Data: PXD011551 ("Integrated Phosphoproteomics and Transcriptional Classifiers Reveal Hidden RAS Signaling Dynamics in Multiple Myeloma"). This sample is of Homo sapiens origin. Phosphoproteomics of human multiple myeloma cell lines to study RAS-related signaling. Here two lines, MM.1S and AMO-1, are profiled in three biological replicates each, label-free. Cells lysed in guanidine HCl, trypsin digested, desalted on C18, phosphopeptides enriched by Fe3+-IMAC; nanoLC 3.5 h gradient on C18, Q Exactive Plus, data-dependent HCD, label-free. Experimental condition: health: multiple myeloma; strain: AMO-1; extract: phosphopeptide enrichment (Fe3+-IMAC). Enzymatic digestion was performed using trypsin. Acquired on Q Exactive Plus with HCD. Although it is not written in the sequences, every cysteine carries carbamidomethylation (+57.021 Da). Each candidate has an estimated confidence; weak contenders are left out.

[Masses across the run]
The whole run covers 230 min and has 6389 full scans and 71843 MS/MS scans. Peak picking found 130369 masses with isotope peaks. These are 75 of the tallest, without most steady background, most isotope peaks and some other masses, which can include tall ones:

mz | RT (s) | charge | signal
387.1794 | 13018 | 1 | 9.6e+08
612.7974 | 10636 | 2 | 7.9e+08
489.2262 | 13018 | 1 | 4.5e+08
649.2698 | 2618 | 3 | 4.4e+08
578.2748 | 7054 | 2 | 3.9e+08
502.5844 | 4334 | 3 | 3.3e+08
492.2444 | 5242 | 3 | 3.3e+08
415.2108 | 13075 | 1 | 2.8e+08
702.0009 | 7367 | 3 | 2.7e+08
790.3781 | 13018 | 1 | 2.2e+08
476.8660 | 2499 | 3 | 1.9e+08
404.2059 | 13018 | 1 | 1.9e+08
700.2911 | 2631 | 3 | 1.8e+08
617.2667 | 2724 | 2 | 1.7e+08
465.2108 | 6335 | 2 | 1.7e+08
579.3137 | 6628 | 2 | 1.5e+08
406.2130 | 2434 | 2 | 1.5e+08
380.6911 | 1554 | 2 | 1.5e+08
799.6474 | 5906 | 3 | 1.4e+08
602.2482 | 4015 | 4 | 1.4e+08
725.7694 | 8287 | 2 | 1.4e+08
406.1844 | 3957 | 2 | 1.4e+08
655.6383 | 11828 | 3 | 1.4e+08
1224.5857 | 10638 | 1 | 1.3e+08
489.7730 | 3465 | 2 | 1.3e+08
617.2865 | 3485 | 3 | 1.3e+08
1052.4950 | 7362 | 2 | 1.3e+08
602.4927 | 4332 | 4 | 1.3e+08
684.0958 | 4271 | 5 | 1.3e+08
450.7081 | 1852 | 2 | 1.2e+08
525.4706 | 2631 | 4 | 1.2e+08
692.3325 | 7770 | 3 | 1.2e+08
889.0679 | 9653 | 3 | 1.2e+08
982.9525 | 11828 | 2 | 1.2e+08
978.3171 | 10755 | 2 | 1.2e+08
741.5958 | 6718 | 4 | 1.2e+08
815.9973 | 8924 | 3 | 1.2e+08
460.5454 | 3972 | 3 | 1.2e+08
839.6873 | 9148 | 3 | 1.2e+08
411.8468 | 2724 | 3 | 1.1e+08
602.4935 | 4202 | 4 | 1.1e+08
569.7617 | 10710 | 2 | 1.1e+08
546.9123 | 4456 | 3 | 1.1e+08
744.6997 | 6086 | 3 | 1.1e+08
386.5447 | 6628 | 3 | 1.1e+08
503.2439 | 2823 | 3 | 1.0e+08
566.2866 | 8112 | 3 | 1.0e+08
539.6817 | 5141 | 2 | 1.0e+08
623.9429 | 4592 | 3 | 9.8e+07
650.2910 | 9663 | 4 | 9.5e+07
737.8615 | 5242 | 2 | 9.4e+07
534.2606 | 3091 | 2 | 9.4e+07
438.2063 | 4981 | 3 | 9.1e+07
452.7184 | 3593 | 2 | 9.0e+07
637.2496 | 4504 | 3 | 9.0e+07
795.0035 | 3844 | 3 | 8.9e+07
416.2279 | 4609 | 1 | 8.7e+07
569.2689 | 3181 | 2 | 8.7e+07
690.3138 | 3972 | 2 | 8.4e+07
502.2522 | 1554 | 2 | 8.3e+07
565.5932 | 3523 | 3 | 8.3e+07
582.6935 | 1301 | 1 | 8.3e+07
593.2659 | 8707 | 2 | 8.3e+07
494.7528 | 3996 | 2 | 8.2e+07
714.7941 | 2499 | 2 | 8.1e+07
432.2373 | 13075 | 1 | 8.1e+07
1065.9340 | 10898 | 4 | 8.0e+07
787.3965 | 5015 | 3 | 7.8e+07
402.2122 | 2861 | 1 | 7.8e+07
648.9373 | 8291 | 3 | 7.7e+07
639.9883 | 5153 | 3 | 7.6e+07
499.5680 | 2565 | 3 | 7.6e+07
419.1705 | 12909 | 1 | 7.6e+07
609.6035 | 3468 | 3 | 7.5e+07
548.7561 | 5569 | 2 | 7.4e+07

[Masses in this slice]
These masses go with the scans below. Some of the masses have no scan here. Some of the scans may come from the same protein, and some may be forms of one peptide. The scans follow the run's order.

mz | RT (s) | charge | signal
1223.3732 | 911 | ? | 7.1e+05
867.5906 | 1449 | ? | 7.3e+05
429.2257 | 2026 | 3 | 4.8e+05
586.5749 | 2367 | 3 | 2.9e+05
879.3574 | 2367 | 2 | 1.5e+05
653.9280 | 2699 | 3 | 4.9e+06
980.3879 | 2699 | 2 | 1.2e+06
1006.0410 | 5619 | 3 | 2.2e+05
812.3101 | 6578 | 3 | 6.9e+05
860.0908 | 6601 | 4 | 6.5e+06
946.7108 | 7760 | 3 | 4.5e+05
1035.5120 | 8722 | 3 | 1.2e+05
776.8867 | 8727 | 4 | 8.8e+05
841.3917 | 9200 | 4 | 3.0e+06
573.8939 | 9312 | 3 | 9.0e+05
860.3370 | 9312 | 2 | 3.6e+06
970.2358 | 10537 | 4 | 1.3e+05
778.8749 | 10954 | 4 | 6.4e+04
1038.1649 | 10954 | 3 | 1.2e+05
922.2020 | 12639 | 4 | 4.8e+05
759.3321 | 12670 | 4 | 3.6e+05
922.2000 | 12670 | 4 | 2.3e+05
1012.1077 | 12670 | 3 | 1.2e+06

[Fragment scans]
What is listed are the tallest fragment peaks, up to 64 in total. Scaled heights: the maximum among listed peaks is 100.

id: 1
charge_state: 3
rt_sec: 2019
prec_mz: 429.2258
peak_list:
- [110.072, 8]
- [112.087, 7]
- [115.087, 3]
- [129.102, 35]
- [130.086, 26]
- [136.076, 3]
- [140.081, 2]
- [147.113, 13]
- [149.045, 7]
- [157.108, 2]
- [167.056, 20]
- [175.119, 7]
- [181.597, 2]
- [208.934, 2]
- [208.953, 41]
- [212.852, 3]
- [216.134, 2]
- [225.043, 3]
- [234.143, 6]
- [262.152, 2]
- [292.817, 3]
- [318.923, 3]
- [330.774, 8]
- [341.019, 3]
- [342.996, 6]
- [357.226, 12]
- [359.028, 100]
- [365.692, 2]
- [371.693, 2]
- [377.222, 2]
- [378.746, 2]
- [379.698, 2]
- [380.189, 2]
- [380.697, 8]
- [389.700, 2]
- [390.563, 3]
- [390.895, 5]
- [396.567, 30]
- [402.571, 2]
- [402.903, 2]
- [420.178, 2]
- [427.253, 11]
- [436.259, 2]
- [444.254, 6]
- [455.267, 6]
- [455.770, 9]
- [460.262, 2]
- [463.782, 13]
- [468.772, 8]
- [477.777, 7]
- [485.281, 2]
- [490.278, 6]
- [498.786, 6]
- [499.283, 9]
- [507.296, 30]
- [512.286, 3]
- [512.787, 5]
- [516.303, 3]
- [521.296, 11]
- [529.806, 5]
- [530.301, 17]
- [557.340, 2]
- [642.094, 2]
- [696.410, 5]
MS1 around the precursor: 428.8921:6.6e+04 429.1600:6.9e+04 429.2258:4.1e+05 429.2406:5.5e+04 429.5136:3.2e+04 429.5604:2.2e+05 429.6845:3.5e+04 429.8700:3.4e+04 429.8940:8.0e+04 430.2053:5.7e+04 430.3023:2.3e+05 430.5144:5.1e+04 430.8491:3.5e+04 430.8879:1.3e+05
Shortlist:
- RLSSLRAS(ph)TSK, 70%
- RLSSLRAST(ph)SK, 25%
The site of the modification is ambiguous.
From: Small ribosomal subunit protein eS6 (RPS6, P62753)
Fragment matches, taking the likeliest candidate: {"112.087": "imm R-NH3", "129.102": "y1-H2O", "130.086": "y1-NH3", "147.113": "y1", "216.134": "y2-H2O", "234.143": "y2", "357.226": "b3", "396.567": "precursor-H3PO4(3+)", "427.253": "b8-H3PO4(2+)", "444.254": "b4", "477.777": "b9-H3PO4(2+)", "516.303": "y10-H3PO4(2+)", "521.296": "b10-H3PO4(2+)", "557.340": "b5", "696.410": "b6-NH3"}

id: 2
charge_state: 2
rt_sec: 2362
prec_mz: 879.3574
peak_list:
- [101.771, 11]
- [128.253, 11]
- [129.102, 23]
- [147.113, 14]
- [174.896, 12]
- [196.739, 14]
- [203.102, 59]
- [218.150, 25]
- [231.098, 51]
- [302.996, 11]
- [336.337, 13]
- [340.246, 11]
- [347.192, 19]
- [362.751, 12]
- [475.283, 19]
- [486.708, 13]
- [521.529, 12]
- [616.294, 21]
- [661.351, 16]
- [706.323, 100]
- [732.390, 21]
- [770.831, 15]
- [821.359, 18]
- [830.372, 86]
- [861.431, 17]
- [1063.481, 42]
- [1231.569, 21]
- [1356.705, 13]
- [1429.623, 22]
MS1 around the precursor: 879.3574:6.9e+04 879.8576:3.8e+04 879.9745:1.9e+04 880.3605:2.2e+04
Shortlist:
- TEES(ph)PASDEAGEKEAK, 99%
From: Non-histone chromosomal protein HMG-14 (HMGN1, P05114)
Fragment matches: {"129.102": "y1-H2O", "147.113": "y1", "203.102": "a2", "218.150": "y2", "231.098": "b2", "347.192": "y3", "475.283": "y4", "616.294": "y12(2+)", "661.351": "y6", "732.390": "y7", "830.372": "precursor-H3PO4(2+)", "861.431": "y8", "1063.481": "y10", "1231.569": "y12"}

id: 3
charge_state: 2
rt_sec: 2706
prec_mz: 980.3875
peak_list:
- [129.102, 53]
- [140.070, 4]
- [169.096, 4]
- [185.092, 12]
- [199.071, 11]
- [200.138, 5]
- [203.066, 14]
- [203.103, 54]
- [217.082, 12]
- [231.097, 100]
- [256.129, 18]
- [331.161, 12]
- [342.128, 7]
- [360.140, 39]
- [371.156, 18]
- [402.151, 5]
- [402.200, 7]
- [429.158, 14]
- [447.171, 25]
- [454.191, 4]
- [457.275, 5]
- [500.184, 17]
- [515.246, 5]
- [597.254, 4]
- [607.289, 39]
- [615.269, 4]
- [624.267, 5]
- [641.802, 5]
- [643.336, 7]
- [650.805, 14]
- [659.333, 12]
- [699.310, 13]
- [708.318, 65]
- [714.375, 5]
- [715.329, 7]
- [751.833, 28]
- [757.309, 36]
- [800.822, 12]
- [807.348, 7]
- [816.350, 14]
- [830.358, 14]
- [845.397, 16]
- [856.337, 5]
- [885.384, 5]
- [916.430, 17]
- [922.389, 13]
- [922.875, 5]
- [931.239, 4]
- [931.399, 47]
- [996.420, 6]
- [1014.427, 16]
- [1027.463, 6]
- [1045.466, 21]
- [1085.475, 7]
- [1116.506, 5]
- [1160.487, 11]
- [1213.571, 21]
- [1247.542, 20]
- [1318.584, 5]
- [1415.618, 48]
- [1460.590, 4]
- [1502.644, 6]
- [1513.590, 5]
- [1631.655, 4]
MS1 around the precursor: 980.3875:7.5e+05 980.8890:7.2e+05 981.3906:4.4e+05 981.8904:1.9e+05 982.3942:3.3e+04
Shortlist:
- TEESPASDEAGEKEAKS(ph)D, 99%
From: Non-histone chromosomal protein HMG-14 (HMGN1, P05114)
Fragment matches: {"169.096": "internal PA", "185.092": "internal SP", "199.071": "internal ES-H2O", "200.138": "internal AK", "203.066": "y2-H3PO4", "203.103": "a2", "217.082": "internal ES", "231.097": "b2", "256.129": "internal SPA", "331.161": "y3-H3PO4", "342.128": "b3-H2O", "360.140": "b3", "371.156": "internal PASD", "402.200": "y4-H3PO4", "429.158": "b4-H2O", "447.171": "b4", "457.275": "internal KEAK", "500.184": "y4", "597.254": "b6-H2O", "615.269": "b6", "624.267": "y12-H3PO4(2+)", "659.333": "y6-H3PO4", "708.318": "y14-H3PO4(2+)", "751.833": "y15-H3PO4(2+)", "757.309": "y6", "800.822": "y15(2+)", "816.350": "y16-H3PO4(2+)", "830.358": "b16(2+)", "845.397": "y8-H3PO4", "856.337": "y16-H2O(2+)", "916.430": "y9-H3PO4", "931.399": "precursor-H3PO4(2+)", "996.420": "y9-H2O", "1014.427": "y9", "1045.466": "y10-H3PO4", "1160.487": "y11-H3PO4", "1247.542": "y12-H3PO4", "1318.584": "y13-H3PO4", "1415.618": "y14-H3PO4", "1460.590": "b14", "1502.644": "y15-H3PO4", "1513.590": "y14"}

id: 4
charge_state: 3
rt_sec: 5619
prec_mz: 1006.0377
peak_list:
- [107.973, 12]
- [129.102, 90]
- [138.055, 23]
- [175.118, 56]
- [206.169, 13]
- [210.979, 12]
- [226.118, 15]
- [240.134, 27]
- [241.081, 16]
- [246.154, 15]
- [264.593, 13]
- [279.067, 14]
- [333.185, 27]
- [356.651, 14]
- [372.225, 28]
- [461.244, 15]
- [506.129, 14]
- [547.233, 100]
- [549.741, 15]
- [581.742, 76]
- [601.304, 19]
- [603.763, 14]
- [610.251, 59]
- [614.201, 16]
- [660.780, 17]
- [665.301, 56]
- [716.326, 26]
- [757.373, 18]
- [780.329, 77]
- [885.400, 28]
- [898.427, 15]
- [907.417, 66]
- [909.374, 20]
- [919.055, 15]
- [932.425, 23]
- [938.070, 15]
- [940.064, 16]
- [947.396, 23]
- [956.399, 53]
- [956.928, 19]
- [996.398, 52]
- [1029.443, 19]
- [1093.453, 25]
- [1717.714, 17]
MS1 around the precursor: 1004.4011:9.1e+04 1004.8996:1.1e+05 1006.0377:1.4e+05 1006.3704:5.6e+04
Shortlist:
- EKLQEEGGGS(ph)DEEETGS(ph)PSEDGM(ox)QSAR selected as M+1, 75%
- EKLQEEGGGSDEEET(ph)GS(ph)PSEDGM(ox)QSAR selected as M+1, 15%
- EKLQEEGGGS(ph)DEEET(ph)GSPSEDGM(ox)QSAR selected as M+1, 5%
The site of the modification is ambiguous.
From: Periodic tryptophan protein 1 homolog (PWP1, Q13610)
Fragment matches, taking the likeliest candidate: {"175.118": "y1", "240.134": "b2-H2O", "246.154": "y2", "333.185": "y3", "461.244": "y4", "547.233": "y10(2+)", "581.742": "y11-H3PO4(2+)", "601.304": "y6-CH4SO", "610.251": "y12-H3PO4(2+)", "660.780": "y13-H3PO4(2+)", "665.301": "y6", "716.326": "y7-CH4SO", "757.373": "b6", "780.329": "y7", "909.374": "y8", "996.398": "y9", "1093.453": "y10"}

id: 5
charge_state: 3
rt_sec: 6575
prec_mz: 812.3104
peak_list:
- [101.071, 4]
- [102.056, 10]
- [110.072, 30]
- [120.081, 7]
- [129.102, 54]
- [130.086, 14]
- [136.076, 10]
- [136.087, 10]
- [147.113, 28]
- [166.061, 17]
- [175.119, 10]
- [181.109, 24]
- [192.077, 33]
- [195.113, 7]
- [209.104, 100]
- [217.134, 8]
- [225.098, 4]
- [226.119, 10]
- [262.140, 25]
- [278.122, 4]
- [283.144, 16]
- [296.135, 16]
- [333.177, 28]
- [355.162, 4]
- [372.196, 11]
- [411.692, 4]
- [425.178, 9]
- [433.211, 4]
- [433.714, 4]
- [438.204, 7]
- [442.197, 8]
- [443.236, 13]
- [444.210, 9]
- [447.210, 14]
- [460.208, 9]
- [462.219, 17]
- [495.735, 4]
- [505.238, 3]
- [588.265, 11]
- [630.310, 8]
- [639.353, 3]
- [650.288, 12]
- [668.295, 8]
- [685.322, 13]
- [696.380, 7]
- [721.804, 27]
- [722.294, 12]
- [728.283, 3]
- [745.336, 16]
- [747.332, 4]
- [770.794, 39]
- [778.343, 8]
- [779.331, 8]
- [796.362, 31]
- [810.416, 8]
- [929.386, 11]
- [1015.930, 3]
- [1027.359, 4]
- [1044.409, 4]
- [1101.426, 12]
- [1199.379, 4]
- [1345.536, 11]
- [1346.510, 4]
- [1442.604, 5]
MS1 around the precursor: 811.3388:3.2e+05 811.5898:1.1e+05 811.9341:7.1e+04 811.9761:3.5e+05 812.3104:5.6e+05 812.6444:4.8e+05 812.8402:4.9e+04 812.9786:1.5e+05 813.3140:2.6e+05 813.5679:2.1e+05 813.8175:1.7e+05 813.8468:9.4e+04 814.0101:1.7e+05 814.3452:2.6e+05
Shortlist:
- AHSEKDQPPFGDS(ph)DDS(ph)VEADK selected as M+1, 99%
From: Mediator of DNA damage checkpoint protein 1 (MDC1, Q14676)
Fragment matches: {"101.071": "imm Q", "102.056": "imm E", "110.072": "imm H", "120.081": "imm F", "129.102": "y1-H2O", "130.086": "y1-NH3", "147.113": "y1", "181.109": "a2", "195.113": "internal PP", "209.104": "b2", "225.098": "internal HS", "226.119": "internal QP", "262.140": "y2", "278.122": "b3-H2O", "296.135": "b3", "333.177": "y3", "425.178": "b4", "438.204": "b8-H2O(2+)", "444.210": "y4-H2O", "447.210": "b8(2+)", "462.219": "y4", "495.735": "b9(2+)", "630.310": "y6-H3PO4", "650.288": "b6-H2O", "668.295": "b6", "728.283": "y6", "745.336": "y7-H3PO4", "770.794": "y14-H3PO4(2+)", "778.343": "b7-H2O", "796.362": "b7", "1027.359": "y9-H3PO4"}

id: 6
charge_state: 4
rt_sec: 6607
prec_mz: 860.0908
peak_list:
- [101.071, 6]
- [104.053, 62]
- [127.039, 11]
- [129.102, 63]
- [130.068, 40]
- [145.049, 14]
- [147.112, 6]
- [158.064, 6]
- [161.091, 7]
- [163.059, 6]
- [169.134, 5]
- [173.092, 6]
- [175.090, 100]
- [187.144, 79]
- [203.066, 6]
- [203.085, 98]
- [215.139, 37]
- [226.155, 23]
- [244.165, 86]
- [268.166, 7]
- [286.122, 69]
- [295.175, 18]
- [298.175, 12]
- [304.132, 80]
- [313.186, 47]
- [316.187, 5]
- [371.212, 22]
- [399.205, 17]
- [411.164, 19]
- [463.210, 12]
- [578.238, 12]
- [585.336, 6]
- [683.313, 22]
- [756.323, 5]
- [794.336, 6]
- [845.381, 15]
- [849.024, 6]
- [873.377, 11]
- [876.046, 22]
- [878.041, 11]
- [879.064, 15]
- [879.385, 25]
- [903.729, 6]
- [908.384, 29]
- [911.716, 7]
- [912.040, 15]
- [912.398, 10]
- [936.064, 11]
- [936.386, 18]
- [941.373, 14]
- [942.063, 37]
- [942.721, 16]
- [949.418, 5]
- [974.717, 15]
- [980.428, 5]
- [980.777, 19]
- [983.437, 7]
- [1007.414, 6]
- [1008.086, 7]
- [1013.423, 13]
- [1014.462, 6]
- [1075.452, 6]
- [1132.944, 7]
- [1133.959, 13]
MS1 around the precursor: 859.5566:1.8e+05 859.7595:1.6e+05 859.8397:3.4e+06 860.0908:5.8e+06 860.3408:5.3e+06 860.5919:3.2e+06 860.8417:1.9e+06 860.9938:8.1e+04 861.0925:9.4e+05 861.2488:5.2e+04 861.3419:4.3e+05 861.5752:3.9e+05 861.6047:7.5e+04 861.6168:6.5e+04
Shortlist: unassigned

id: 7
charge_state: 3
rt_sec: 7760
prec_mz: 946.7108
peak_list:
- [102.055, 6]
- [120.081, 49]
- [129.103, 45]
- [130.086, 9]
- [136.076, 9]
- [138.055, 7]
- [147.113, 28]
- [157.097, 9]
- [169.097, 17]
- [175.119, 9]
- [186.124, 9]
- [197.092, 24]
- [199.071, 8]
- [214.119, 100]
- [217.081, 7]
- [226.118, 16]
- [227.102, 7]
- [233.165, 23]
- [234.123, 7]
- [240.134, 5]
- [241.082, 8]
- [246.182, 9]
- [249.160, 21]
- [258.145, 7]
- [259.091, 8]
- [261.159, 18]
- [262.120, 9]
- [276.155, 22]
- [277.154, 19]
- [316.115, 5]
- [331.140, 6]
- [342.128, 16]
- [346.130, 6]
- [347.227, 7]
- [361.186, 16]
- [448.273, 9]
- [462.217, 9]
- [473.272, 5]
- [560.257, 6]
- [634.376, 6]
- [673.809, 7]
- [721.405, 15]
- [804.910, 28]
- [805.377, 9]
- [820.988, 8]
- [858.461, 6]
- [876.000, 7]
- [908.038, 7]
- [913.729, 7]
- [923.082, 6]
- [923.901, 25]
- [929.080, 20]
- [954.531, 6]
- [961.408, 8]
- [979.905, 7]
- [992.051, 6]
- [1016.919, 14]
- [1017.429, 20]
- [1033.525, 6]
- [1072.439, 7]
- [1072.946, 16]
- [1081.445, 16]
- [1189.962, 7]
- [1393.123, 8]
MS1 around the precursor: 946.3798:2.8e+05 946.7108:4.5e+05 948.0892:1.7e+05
Shortlist: no reliable match

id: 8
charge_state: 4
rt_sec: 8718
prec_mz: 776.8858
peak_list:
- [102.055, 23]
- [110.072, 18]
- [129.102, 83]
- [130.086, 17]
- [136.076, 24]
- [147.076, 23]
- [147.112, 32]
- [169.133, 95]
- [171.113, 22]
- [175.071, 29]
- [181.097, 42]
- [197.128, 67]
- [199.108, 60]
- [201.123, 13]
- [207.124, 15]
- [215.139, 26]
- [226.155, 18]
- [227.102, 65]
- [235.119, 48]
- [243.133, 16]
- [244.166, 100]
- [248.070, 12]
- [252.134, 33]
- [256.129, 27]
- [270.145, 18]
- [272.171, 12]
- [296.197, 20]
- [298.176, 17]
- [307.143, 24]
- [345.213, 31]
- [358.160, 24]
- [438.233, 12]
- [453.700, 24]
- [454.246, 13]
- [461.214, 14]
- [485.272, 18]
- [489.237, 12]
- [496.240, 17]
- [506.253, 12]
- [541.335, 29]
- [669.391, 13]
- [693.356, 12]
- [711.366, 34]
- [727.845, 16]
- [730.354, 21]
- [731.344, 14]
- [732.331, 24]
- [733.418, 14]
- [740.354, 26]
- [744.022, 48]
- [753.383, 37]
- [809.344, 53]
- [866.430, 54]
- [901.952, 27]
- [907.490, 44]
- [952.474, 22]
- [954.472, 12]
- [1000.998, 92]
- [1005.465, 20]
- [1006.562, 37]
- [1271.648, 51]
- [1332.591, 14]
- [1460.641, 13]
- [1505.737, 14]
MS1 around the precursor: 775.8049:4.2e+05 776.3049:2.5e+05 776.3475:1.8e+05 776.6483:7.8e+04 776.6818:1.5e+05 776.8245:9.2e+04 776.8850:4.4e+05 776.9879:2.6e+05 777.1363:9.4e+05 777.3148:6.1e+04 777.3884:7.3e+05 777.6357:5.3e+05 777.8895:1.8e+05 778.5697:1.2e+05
Shortlist:
- SSVKT(ph)PEPVVPTAPEPHPTTSTDQPVTPK, 90%
- SS(ph)VKTPEPVVPTAPEPHPTTSTDQPVTPK, 5%
The site of the modification is ambiguous.
From: Mediator of DNA damage checkpoint protein 1 (MDC1, Q14676)
Fragment matches, taking the likeliest candidate: {"102.055": "imm E", "110.072": "imm H", "129.102": "y1-H2O", "130.086": "y1-NH3", "147.076": "a2", "147.112": "y1", "169.133": "internal PV-CO", "171.113": "internal PT-CO", "175.071": "b2", "181.097": "internal PT-H2O", "197.128": "internal PV", "199.108": "internal PT", "201.123": "internal VT", "207.124": "internal PH-CO", "226.155": "y2-H2O", "227.102": "internal PE", "235.119": "internal PH", "244.166": "y2", "252.134": "internal PTA-H2O", "256.129": "b3-H2O", "270.145": "internal PTA", "296.197": "internal PVV", "298.176": "internal VPT", "345.213": "y3", "453.700": "b8(2+)", "454.246": "b9-H3PO4(2+)", "461.214": "internal PEPH", "485.272": "b5-H3PO4", "496.240": "internal PTAPE", "541.335": "y5", "669.391": "y6", "711.366": "b7-H3PO4", "753.383": "y14(2+)", "809.344": "b7", "866.430": "y16(2+)", "901.952": "y17(2+)", "907.490": "b9-H3PO4", "952.474": "y18(2+)", "1000.998": "y19(2+)", "1005.465": "b9", "1006.562": "b10-H3PO4", "1271.648": "y12"}

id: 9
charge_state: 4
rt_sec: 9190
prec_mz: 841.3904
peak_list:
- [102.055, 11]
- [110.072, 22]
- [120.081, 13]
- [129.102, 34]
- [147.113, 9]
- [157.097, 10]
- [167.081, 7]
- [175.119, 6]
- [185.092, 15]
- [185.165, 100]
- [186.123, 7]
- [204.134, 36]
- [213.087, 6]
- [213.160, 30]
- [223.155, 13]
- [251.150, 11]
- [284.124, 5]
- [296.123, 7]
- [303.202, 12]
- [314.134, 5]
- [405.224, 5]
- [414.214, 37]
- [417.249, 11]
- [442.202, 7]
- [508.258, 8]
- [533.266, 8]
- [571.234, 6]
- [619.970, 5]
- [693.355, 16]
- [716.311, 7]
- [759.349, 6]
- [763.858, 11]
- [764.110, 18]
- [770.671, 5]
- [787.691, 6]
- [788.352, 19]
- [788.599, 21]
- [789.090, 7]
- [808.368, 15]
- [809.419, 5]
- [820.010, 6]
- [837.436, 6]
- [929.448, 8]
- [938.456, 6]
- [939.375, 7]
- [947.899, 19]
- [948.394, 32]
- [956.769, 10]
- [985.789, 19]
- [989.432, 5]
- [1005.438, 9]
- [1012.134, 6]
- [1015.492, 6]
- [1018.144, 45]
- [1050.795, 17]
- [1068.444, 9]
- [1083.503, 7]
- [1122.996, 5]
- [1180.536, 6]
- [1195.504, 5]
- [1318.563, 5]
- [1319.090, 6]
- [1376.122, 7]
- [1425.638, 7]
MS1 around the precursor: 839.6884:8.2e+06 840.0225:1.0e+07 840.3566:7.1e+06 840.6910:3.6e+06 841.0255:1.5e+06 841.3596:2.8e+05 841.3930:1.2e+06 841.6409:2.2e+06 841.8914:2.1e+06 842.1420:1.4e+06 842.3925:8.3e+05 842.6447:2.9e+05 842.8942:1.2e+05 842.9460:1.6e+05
Shortlist:
- VLPSEQESTKKPYRIES(ph)DEEEDFENVGK, 80%
- VLPSEQESTKKPY(ph)RIESDEEEDFENVGK, 5%
The site of the modification is ambiguous.
From: Remodeling and spacing factor 1 (RSF1, Q96T23)
Fragment matches, taking the likeliest candidate: {"102.055": "imm E", "120.081": "imm F", "129.102": "y1-H2O", "147.113": "y1", "185.165": "a2", "186.123": "y2-H2O", "204.134": "y2", "213.160": "b2", "296.123": "internal PSE-H2O", "303.202": "y3", "314.134": "internal PSE", "417.249": "y4", "571.234": "internal PSEQE", "693.355": "y6", "788.352": "y26(4+)", "788.599": "y26(4+) 13C", "989.432": "y24(3+)", "1050.795": "y26(3+)", "1068.444": "y17(2+)", "1083.503": "y18-H3PO4(2+)", "1195.504": "y10"}

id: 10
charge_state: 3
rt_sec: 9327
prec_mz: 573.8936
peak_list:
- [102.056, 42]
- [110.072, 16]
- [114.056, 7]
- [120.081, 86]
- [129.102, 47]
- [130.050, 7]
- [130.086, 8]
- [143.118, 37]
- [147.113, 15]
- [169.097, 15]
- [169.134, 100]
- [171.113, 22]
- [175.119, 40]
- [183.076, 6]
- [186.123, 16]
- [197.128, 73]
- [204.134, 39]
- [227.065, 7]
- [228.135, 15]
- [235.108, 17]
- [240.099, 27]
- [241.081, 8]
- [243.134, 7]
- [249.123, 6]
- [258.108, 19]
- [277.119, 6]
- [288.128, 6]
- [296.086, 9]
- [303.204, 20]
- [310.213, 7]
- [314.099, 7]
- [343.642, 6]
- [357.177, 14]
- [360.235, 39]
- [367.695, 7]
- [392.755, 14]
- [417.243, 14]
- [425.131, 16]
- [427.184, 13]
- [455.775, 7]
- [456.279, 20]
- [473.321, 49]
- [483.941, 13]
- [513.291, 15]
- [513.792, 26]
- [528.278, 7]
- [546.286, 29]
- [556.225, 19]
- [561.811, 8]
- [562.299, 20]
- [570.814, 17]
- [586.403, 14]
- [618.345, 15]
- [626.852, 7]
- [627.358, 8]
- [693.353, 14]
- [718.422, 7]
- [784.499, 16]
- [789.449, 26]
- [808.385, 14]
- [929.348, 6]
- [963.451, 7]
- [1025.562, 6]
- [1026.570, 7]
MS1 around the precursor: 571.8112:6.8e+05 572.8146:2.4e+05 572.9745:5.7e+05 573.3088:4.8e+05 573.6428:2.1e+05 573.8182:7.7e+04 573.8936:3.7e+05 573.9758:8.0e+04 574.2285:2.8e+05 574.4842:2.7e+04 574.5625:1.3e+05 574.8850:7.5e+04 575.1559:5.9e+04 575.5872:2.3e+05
Shortlist:
- IES(ph)DEEEDFENVGK, 99%
From: Remodeling and spacing factor 1 (RSF1, Q96T23)
Fragment matches: {"102.056": "imm E", "120.081": "imm F", "129.102": "y1-H2O", "130.086": "y1-NH3", "147.113": "y1", "186.123": "y2-H2O", "204.134": "y2", "243.134": "b2", "303.204": "y3", "417.243": "y4", "427.184": "b4-H3PO4", "528.278": "y5-H2O", "546.286": "y5", "556.225": "b5-H3PO4", "693.353": "y6", "808.385": "y7", "929.348": "b8-H3PO4"}

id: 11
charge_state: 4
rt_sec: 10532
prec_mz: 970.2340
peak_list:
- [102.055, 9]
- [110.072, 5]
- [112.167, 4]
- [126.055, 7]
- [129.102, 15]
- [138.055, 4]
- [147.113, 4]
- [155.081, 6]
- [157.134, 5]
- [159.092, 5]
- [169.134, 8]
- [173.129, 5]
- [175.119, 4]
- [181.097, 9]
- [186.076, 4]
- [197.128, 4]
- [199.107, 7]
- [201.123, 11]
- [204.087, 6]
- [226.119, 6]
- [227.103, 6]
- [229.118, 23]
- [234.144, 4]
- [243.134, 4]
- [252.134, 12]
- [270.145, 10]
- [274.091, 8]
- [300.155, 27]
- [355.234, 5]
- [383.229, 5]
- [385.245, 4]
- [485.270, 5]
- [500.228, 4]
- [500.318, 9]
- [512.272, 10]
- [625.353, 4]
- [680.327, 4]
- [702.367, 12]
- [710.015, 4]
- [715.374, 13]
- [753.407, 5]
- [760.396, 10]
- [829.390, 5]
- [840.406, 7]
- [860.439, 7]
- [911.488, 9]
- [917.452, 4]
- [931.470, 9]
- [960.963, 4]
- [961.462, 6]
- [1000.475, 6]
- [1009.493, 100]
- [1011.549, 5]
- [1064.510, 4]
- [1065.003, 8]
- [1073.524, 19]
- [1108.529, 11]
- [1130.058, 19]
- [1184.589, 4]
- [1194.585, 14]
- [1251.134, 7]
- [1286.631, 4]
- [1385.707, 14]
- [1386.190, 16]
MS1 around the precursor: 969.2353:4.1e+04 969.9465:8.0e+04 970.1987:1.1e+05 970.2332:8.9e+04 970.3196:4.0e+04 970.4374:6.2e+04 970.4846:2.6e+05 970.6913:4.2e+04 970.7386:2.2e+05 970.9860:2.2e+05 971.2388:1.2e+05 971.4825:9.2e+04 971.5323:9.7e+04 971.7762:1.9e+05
Shortlist:
- SSVKT(ph)PETVVPTALELQPSTSTDRPVTSEPTSQATR, 45%
- S(ph)SVKTPETVVPTALELQPSTSTDRPVTSEPTSQATR, 20%
- SS(ph)VKTPETVVPTALELQPSTSTDRPVTSEPTSQATR, 15%
- SSVKTPET(ph)VVPTALELQPSTSTDRPVTSEPTSQATR, 10%
The site of the modification is ambiguous.
From: Mediator of DNA damage checkpoint protein 1 (MDC1, Q14676)
Fragment matches, taking the likeliest candidate: {"102.055": "imm E", "169.134": "internal VP-CO", "173.129": "internal TV-CO", "175.119": "y1", "181.097": "internal PT-H2O", "197.128": "internal VP", "199.107": "internal PT", "201.123": "internal TV", "226.119": "internal QP", "227.103": "internal PE", "243.134": "internal LE", "252.134": "internal PTA-H2O", "270.145": "internal PTA", "383.229": "internal PTAL", "485.270": "b5-H3PO4", "512.272": "internal PTALE", "625.353": "internal PTALEL", "680.327": "b13-H2O(2+)", "715.374": "y13(2+)", "760.396": "y7", "911.488": "b9-H3PO4", "917.452": "y17(2+)", "960.963": "y18(2+)", "961.462": "y18(2+) 13C", "1000.475": "y19-H2O(2+)", "1009.493": "y19(2+)", "1064.510": "y20-H2O(2+)", "1065.003": "y20-NH3(2+)", "1073.524": "b20(2+)", "1108.529": "b10", "1130.058": "y21(2+)", "1194.585": "y22(2+)", "1251.134": "y23(2+)", "1286.631": "y24(2+)", "1385.707": "y26(2+)"}

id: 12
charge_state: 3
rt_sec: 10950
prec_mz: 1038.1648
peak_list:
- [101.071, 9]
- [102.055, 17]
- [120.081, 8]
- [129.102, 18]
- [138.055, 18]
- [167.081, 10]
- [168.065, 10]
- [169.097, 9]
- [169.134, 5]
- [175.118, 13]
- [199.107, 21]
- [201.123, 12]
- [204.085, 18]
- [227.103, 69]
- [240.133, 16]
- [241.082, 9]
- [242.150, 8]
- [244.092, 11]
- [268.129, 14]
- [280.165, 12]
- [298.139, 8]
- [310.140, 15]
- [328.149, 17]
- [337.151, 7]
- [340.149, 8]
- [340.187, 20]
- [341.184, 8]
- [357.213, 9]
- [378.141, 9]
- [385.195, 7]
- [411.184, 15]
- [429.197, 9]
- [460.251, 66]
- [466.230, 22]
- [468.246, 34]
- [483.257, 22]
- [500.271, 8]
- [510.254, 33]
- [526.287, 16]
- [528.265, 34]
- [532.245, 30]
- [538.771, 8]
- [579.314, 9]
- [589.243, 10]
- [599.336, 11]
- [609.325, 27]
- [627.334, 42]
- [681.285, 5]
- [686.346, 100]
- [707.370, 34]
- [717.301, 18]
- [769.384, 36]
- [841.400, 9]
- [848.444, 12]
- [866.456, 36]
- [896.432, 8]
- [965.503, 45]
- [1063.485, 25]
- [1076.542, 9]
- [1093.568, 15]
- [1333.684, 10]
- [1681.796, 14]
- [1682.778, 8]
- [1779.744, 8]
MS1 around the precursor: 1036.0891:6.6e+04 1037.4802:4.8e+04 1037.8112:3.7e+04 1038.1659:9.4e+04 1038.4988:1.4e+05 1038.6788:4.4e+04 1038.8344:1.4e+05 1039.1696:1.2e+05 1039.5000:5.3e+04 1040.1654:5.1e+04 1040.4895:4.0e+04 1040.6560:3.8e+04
Shortlist:
- TPETVVPAAPELQPSTSTDQPVT(ph)PEPTSR, 90%
From: Mediator of DNA damage checkpoint protein 1 (MDC1, Q14676)
Fragment matches: {"101.071": "imm Q", "102.055": "imm E", "169.097": "internal PA", "175.118": "y1", "199.107": "b2", "201.123": "internal TV", "227.103": "internal PE", "240.133": "internal PAA", "242.150": "internal LQ", "244.092": "internal DQ", "298.139": "internal APE", "310.140": "b3-H2O", "328.149": "b3", "340.187": "internal PEL", "378.141": "internal PVT(ph)", "385.195": "y7-H3PO4(2+)", "411.184": "b4-H2O", "429.197": "b4", "460.251": "y4", "466.230": "internal PAAPE", "468.246": "internal PELQ", "483.257": "y9-H3PO4(2+)", "500.271": "a5", "510.254": "b5-H2O", "526.287": "internal PETVV", "528.265": "b5", "532.245": "y9(2+)", "579.314": "internal PAAPEL", "589.243": "internal PSTSTD", "599.336": "a6", "609.325": "b6-H2O", "627.334": "b6", "686.346": "y6", "769.384": "y7-H3PO4", "841.400": "y16-H3PO4(2+)", "848.444": "b9-H2O", "866.456": "b9", "965.503": "y9-H3PO4", "1063.485": "y9", "1093.568": "y10-H3PO4", "1681.796": "y16-H3PO4"}

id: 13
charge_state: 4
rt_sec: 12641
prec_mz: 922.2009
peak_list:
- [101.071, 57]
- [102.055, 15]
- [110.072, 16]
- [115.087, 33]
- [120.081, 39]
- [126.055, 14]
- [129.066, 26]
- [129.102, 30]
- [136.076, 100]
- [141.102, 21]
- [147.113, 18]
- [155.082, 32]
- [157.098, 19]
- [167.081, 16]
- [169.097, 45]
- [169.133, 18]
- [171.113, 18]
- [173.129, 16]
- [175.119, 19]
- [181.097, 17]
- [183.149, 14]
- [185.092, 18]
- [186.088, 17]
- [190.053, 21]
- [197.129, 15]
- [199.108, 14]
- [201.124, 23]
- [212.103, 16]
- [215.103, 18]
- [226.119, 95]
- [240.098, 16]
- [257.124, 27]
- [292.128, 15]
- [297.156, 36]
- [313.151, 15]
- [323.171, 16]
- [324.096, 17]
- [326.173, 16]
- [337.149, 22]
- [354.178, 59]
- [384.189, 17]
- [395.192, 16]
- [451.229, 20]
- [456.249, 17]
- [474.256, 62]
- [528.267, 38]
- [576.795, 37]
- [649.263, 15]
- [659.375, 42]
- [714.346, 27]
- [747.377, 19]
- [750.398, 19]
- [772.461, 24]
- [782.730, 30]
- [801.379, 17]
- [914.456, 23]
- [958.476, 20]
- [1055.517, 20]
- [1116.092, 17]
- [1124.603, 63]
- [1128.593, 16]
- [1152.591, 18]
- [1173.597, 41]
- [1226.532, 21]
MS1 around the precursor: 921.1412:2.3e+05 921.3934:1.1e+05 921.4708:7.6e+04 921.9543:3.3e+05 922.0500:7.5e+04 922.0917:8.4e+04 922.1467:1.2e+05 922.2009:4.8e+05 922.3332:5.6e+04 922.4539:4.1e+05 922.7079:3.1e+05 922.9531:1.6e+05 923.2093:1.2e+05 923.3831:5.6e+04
Shortlist:
- VGS(ph)PLDYSLVDLPSTNGQS(ph)PGKAIENLIGKPTEK selected as M+1, 65%
- VGS(ph)PLDYSLVDLPST(ph)NGQSPGKAIENLIGKPTEK selected as M+1, 15%
- VGS(ph)PLDYSLVDLPS(ph)TNGQSPGKAIENLIGKPTEK selected as M+1, 10%
The site of the modification is ambiguous.
From: Remodeling and spacing factor 1 (RSF1, Q96T23)
Fragment matches, taking the likeliest candidate: {"101.071": "imm Q", "102.055": "imm E", "129.102": "a2", "136.076": "imm Y", "147.113": "y1", "155.082": "internal PG", "157.098": "b2", "167.081": "internal PS-H2O", "171.113": "internal IG", "173.129": "internal SL-CO", "181.097": "internal PT-H2O", "185.092": "internal PS", "186.088": "internal GQ", "199.108": "internal PT", "201.124": "internal SL", "215.103": "internal VD", "226.119": "b3-H3PO4", "323.171": "b4-H3PO4", "324.096": "b3", "326.173": "internal PLD", "456.249": "y4-H2O", "474.256": "y4", "649.263": "b6", "659.375": "y6", "714.346": "b7-H3PO4", "772.461": "y7", "782.730": "y22(3+)", "801.379": "b8-H3PO4", "914.456": "b9-H3PO4", "1124.603": "y22-H3PO4(2+)", "1173.597": "y22(2+)", "1226.532": "b11"}

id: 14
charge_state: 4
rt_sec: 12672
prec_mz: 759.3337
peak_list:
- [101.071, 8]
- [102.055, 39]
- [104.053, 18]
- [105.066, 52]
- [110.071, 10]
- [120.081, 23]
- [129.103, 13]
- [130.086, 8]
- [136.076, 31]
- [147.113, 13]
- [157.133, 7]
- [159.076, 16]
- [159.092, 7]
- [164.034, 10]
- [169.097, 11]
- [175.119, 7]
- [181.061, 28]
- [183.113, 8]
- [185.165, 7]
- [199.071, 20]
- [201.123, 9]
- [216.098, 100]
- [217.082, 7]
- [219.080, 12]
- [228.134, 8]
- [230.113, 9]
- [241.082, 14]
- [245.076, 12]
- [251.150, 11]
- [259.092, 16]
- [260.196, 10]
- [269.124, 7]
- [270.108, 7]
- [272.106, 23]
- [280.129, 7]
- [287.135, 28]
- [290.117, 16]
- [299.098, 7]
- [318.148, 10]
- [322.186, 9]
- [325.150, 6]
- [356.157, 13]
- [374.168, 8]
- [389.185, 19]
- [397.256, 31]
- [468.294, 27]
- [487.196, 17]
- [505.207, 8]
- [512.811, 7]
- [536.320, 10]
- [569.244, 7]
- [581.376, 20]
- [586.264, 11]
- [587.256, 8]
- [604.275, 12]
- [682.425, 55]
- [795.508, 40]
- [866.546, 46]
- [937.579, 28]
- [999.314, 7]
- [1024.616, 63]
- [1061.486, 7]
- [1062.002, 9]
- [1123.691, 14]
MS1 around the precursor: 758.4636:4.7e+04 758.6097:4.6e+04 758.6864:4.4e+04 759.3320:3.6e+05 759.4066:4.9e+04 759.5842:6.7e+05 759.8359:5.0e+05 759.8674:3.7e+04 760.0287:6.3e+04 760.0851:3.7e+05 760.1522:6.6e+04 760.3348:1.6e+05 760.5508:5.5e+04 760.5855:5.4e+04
Shortlist:
- SQASMVINS(ph)DT(ph)DDEEEVSAALTLAHLK, 99%
From: Mediator of DNA damage checkpoint protein 1 (MDC1, Q14676)
Fragment matches: {"101.071": "imm Q", "102.055": "imm E", "104.053": "imm M", "110.071": "imm H", "129.103": "y1-H2O", "130.086": "y1-NH3", "147.113": "y1", "159.076": "internal AS", "199.071": "b2-NH3", "216.098": "b2", "217.082": "internal DE-CO", "219.080": "internal SM", "228.134": "internal IN", "230.113": "internal SAA", "241.082": "internal EE-H2O", "245.076": "internal DE", "251.150": "internal HL", "259.092": "internal EE", "260.196": "y2", "269.124": "b3-H2O", "270.108": "b3-NH3", "272.106": "internal ASM-H2O", "287.135": "b3", "290.117": "internal ASM", "318.148": "internal SMV", "322.186": "internal LAH", "356.157": "b4-H2O", "374.168": "b4", "389.185": "internal ASMV", "397.256": "y3", "468.294": "y4", "487.196": "b5-H2O", "505.207": "b5", "512.811": "y10(2+)", "581.376": "y5", "586.264": "b6-H2O", "587.256": "b6-NH3", "604.275": "b6", "682.425": "y6", "795.508": "y7", "866.546": "y8", "937.579": "y9", "1024.616": "y10", "1123.691": "y11"}

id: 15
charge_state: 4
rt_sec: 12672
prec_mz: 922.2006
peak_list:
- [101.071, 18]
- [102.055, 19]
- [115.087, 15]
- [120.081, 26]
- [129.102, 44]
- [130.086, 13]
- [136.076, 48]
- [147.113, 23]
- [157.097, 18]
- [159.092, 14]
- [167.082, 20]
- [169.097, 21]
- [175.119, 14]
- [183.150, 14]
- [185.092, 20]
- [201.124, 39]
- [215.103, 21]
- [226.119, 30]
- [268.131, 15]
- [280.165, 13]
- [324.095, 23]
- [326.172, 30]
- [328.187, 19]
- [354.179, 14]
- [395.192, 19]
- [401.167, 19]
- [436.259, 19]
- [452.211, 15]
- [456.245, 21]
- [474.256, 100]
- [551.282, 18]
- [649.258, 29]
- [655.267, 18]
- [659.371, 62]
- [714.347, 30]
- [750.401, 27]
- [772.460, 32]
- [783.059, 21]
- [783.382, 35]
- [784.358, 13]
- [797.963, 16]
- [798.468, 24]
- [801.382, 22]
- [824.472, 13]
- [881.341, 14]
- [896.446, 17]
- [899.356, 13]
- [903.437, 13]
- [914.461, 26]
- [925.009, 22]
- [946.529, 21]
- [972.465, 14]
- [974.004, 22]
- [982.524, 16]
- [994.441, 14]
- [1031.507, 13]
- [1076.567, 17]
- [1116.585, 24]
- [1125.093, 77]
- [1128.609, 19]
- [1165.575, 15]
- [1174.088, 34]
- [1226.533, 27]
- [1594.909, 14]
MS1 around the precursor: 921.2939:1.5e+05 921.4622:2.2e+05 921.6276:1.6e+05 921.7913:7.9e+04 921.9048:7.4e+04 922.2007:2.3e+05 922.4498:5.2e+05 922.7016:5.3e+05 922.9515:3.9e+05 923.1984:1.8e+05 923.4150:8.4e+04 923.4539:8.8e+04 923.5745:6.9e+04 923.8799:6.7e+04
Shortlist:
- VGS(ph)PLDYSLVDLPSTN(deam)GQS(ph)PGKAIENLIGKPTEK, 90%
From: Remodeling and spacing factor 1 (RSF1, Q96T23)
Fragment matches: {"101.071": "imm Q", "102.055": "imm E", "129.102": "a2", "130.086": "y1-NH3", "136.076": "imm Y", "147.113": "y1", "157.097": "b2", "167.082": "internal PS-H2O", "185.092": "internal PS", "201.124": "internal SL", "215.103": "internal VD", "226.119": "b3-H3PO4", "324.095": "b3", "326.172": "internal PLD", "328.187": "internal LVD", "401.167": "internal PSTN(deam)", "436.259": "b5-H3PO4", "456.245": "y4-H2O", "474.256": "y4", "551.282": "b6-H3PO4", "649.258": "b6", "659.371": "y6", "714.347": "b7-H3PO4", "772.460": "y7", "783.059": "y22(3+)", "797.963": "y15(2+)", "798.468": "y15(2+) 13C", "801.382": "b8-H3PO4", "881.341": "b8-H2O", "899.356": "b8", "914.461": "b9-H3PO4", "925.009": "y18-H3PO4(2+)", "974.004": "y18(2+)", "982.524": "y19-H3PO4(2+)", "1031.507": "y19(2+)", "1076.567": "y21-H3PO4(2+)", "1125.093": "y22-H3PO4(2+)", "1165.575": "y22-NH3(2+)", "1174.088": "y22(2+)", "1226.533": "b11", "1594.909": "y15"}

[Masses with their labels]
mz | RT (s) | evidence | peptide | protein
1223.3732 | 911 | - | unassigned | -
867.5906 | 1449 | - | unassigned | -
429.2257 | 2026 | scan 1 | RLSSLRAS(ph)TSK (site uncertain) | RPS6
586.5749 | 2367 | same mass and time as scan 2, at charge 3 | TEES(ph)PASDEAGEKEAK | HMGN1
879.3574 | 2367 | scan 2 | TEES(ph)PASDEAGEKEAK | HMGN1
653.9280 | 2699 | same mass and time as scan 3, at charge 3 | TEESPASDEAGEKEAKS(ph)D | HMGN1
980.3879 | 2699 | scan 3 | TEESPASDEAGEKEAKS(ph)D | HMGN1
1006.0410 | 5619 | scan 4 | EKLQEEGGGS(ph)DEEETGS(ph)PSEDGM(ox)QSAR selected as M+1 (site uncertain) | PWP1
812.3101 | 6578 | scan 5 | AHSEKDQPPFGDS(ph)DDS(ph)VEADK selected as M+1 | MDC1
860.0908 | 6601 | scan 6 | unassigned | -
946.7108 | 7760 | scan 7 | unassigned | -
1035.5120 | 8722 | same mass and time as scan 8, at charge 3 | SSVKT(ph)PEPVVPTAPEPHPTTSTDQPVTPK (site uncertain) | MDC1
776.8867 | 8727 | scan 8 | SSVKT(ph)PEPVVPTAPEPHPTTSTDQPVTPK (site uncertain) | MDC1
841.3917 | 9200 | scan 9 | VLPSEQESTKKPYRIES(ph)DEEEDFENVGK (site uncertain) | RSF1
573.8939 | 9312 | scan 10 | IES(ph)DEEEDFENVGK | RSF1
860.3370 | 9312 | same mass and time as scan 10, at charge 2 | IES(ph)DEEEDFENVGK | RSF1
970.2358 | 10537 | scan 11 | SSVKT(ph)PETVVPTALELQPSTSTDRPVTSEPTSQATR (site uncertain) | MDC1
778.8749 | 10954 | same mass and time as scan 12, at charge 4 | TPETVVPAAPELQPSTSTDQPVT(ph)PEPTSR | MDC1
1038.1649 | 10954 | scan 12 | TPETVVPAAPELQPSTSTDQPVT(ph)PEPTSR | MDC1
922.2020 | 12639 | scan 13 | VGS(ph)PLDYSLVDLPSTNGQS(ph)PGKAIENLIGKPTEK selected as M+1 (site uncertain) | RSF1
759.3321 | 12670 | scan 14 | SQASMVINS(ph)DT(ph)DDEEEVSAALTLAHLK | MDC1
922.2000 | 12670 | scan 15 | VGS(ph)PLDYSLVDLPSTN(deam)GQS(ph)PGKAIENLIGKPTEK | RSF1
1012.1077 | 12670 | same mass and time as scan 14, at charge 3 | SQASMVINS(ph)DT(ph)DDEEEVSAALTLAHLK | MDC1

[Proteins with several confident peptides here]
- Scans 2 and 3: 2 peptides of Non-histone chromosomal protein HMG-14 (HMGN1, P05114). These scans cover residues 83-100 of its 100 residues.
- Scans 5, 8, 11, 12 and 14: 5 peptides of Mediator of DNA damage checkpoint protein 1 (MDC1, Q14676). These scans cover residues 394-420, 483-503, 1194-1229, 1526-1554 and 1604-1632 of its 2089 residues.
- Scans 9, 10, 13 and 15: 3 peptides of Remodeling and spacing factor 1 (RSF1, Q96T23). These scans cover residues 1329-1390 of its 1441 residues.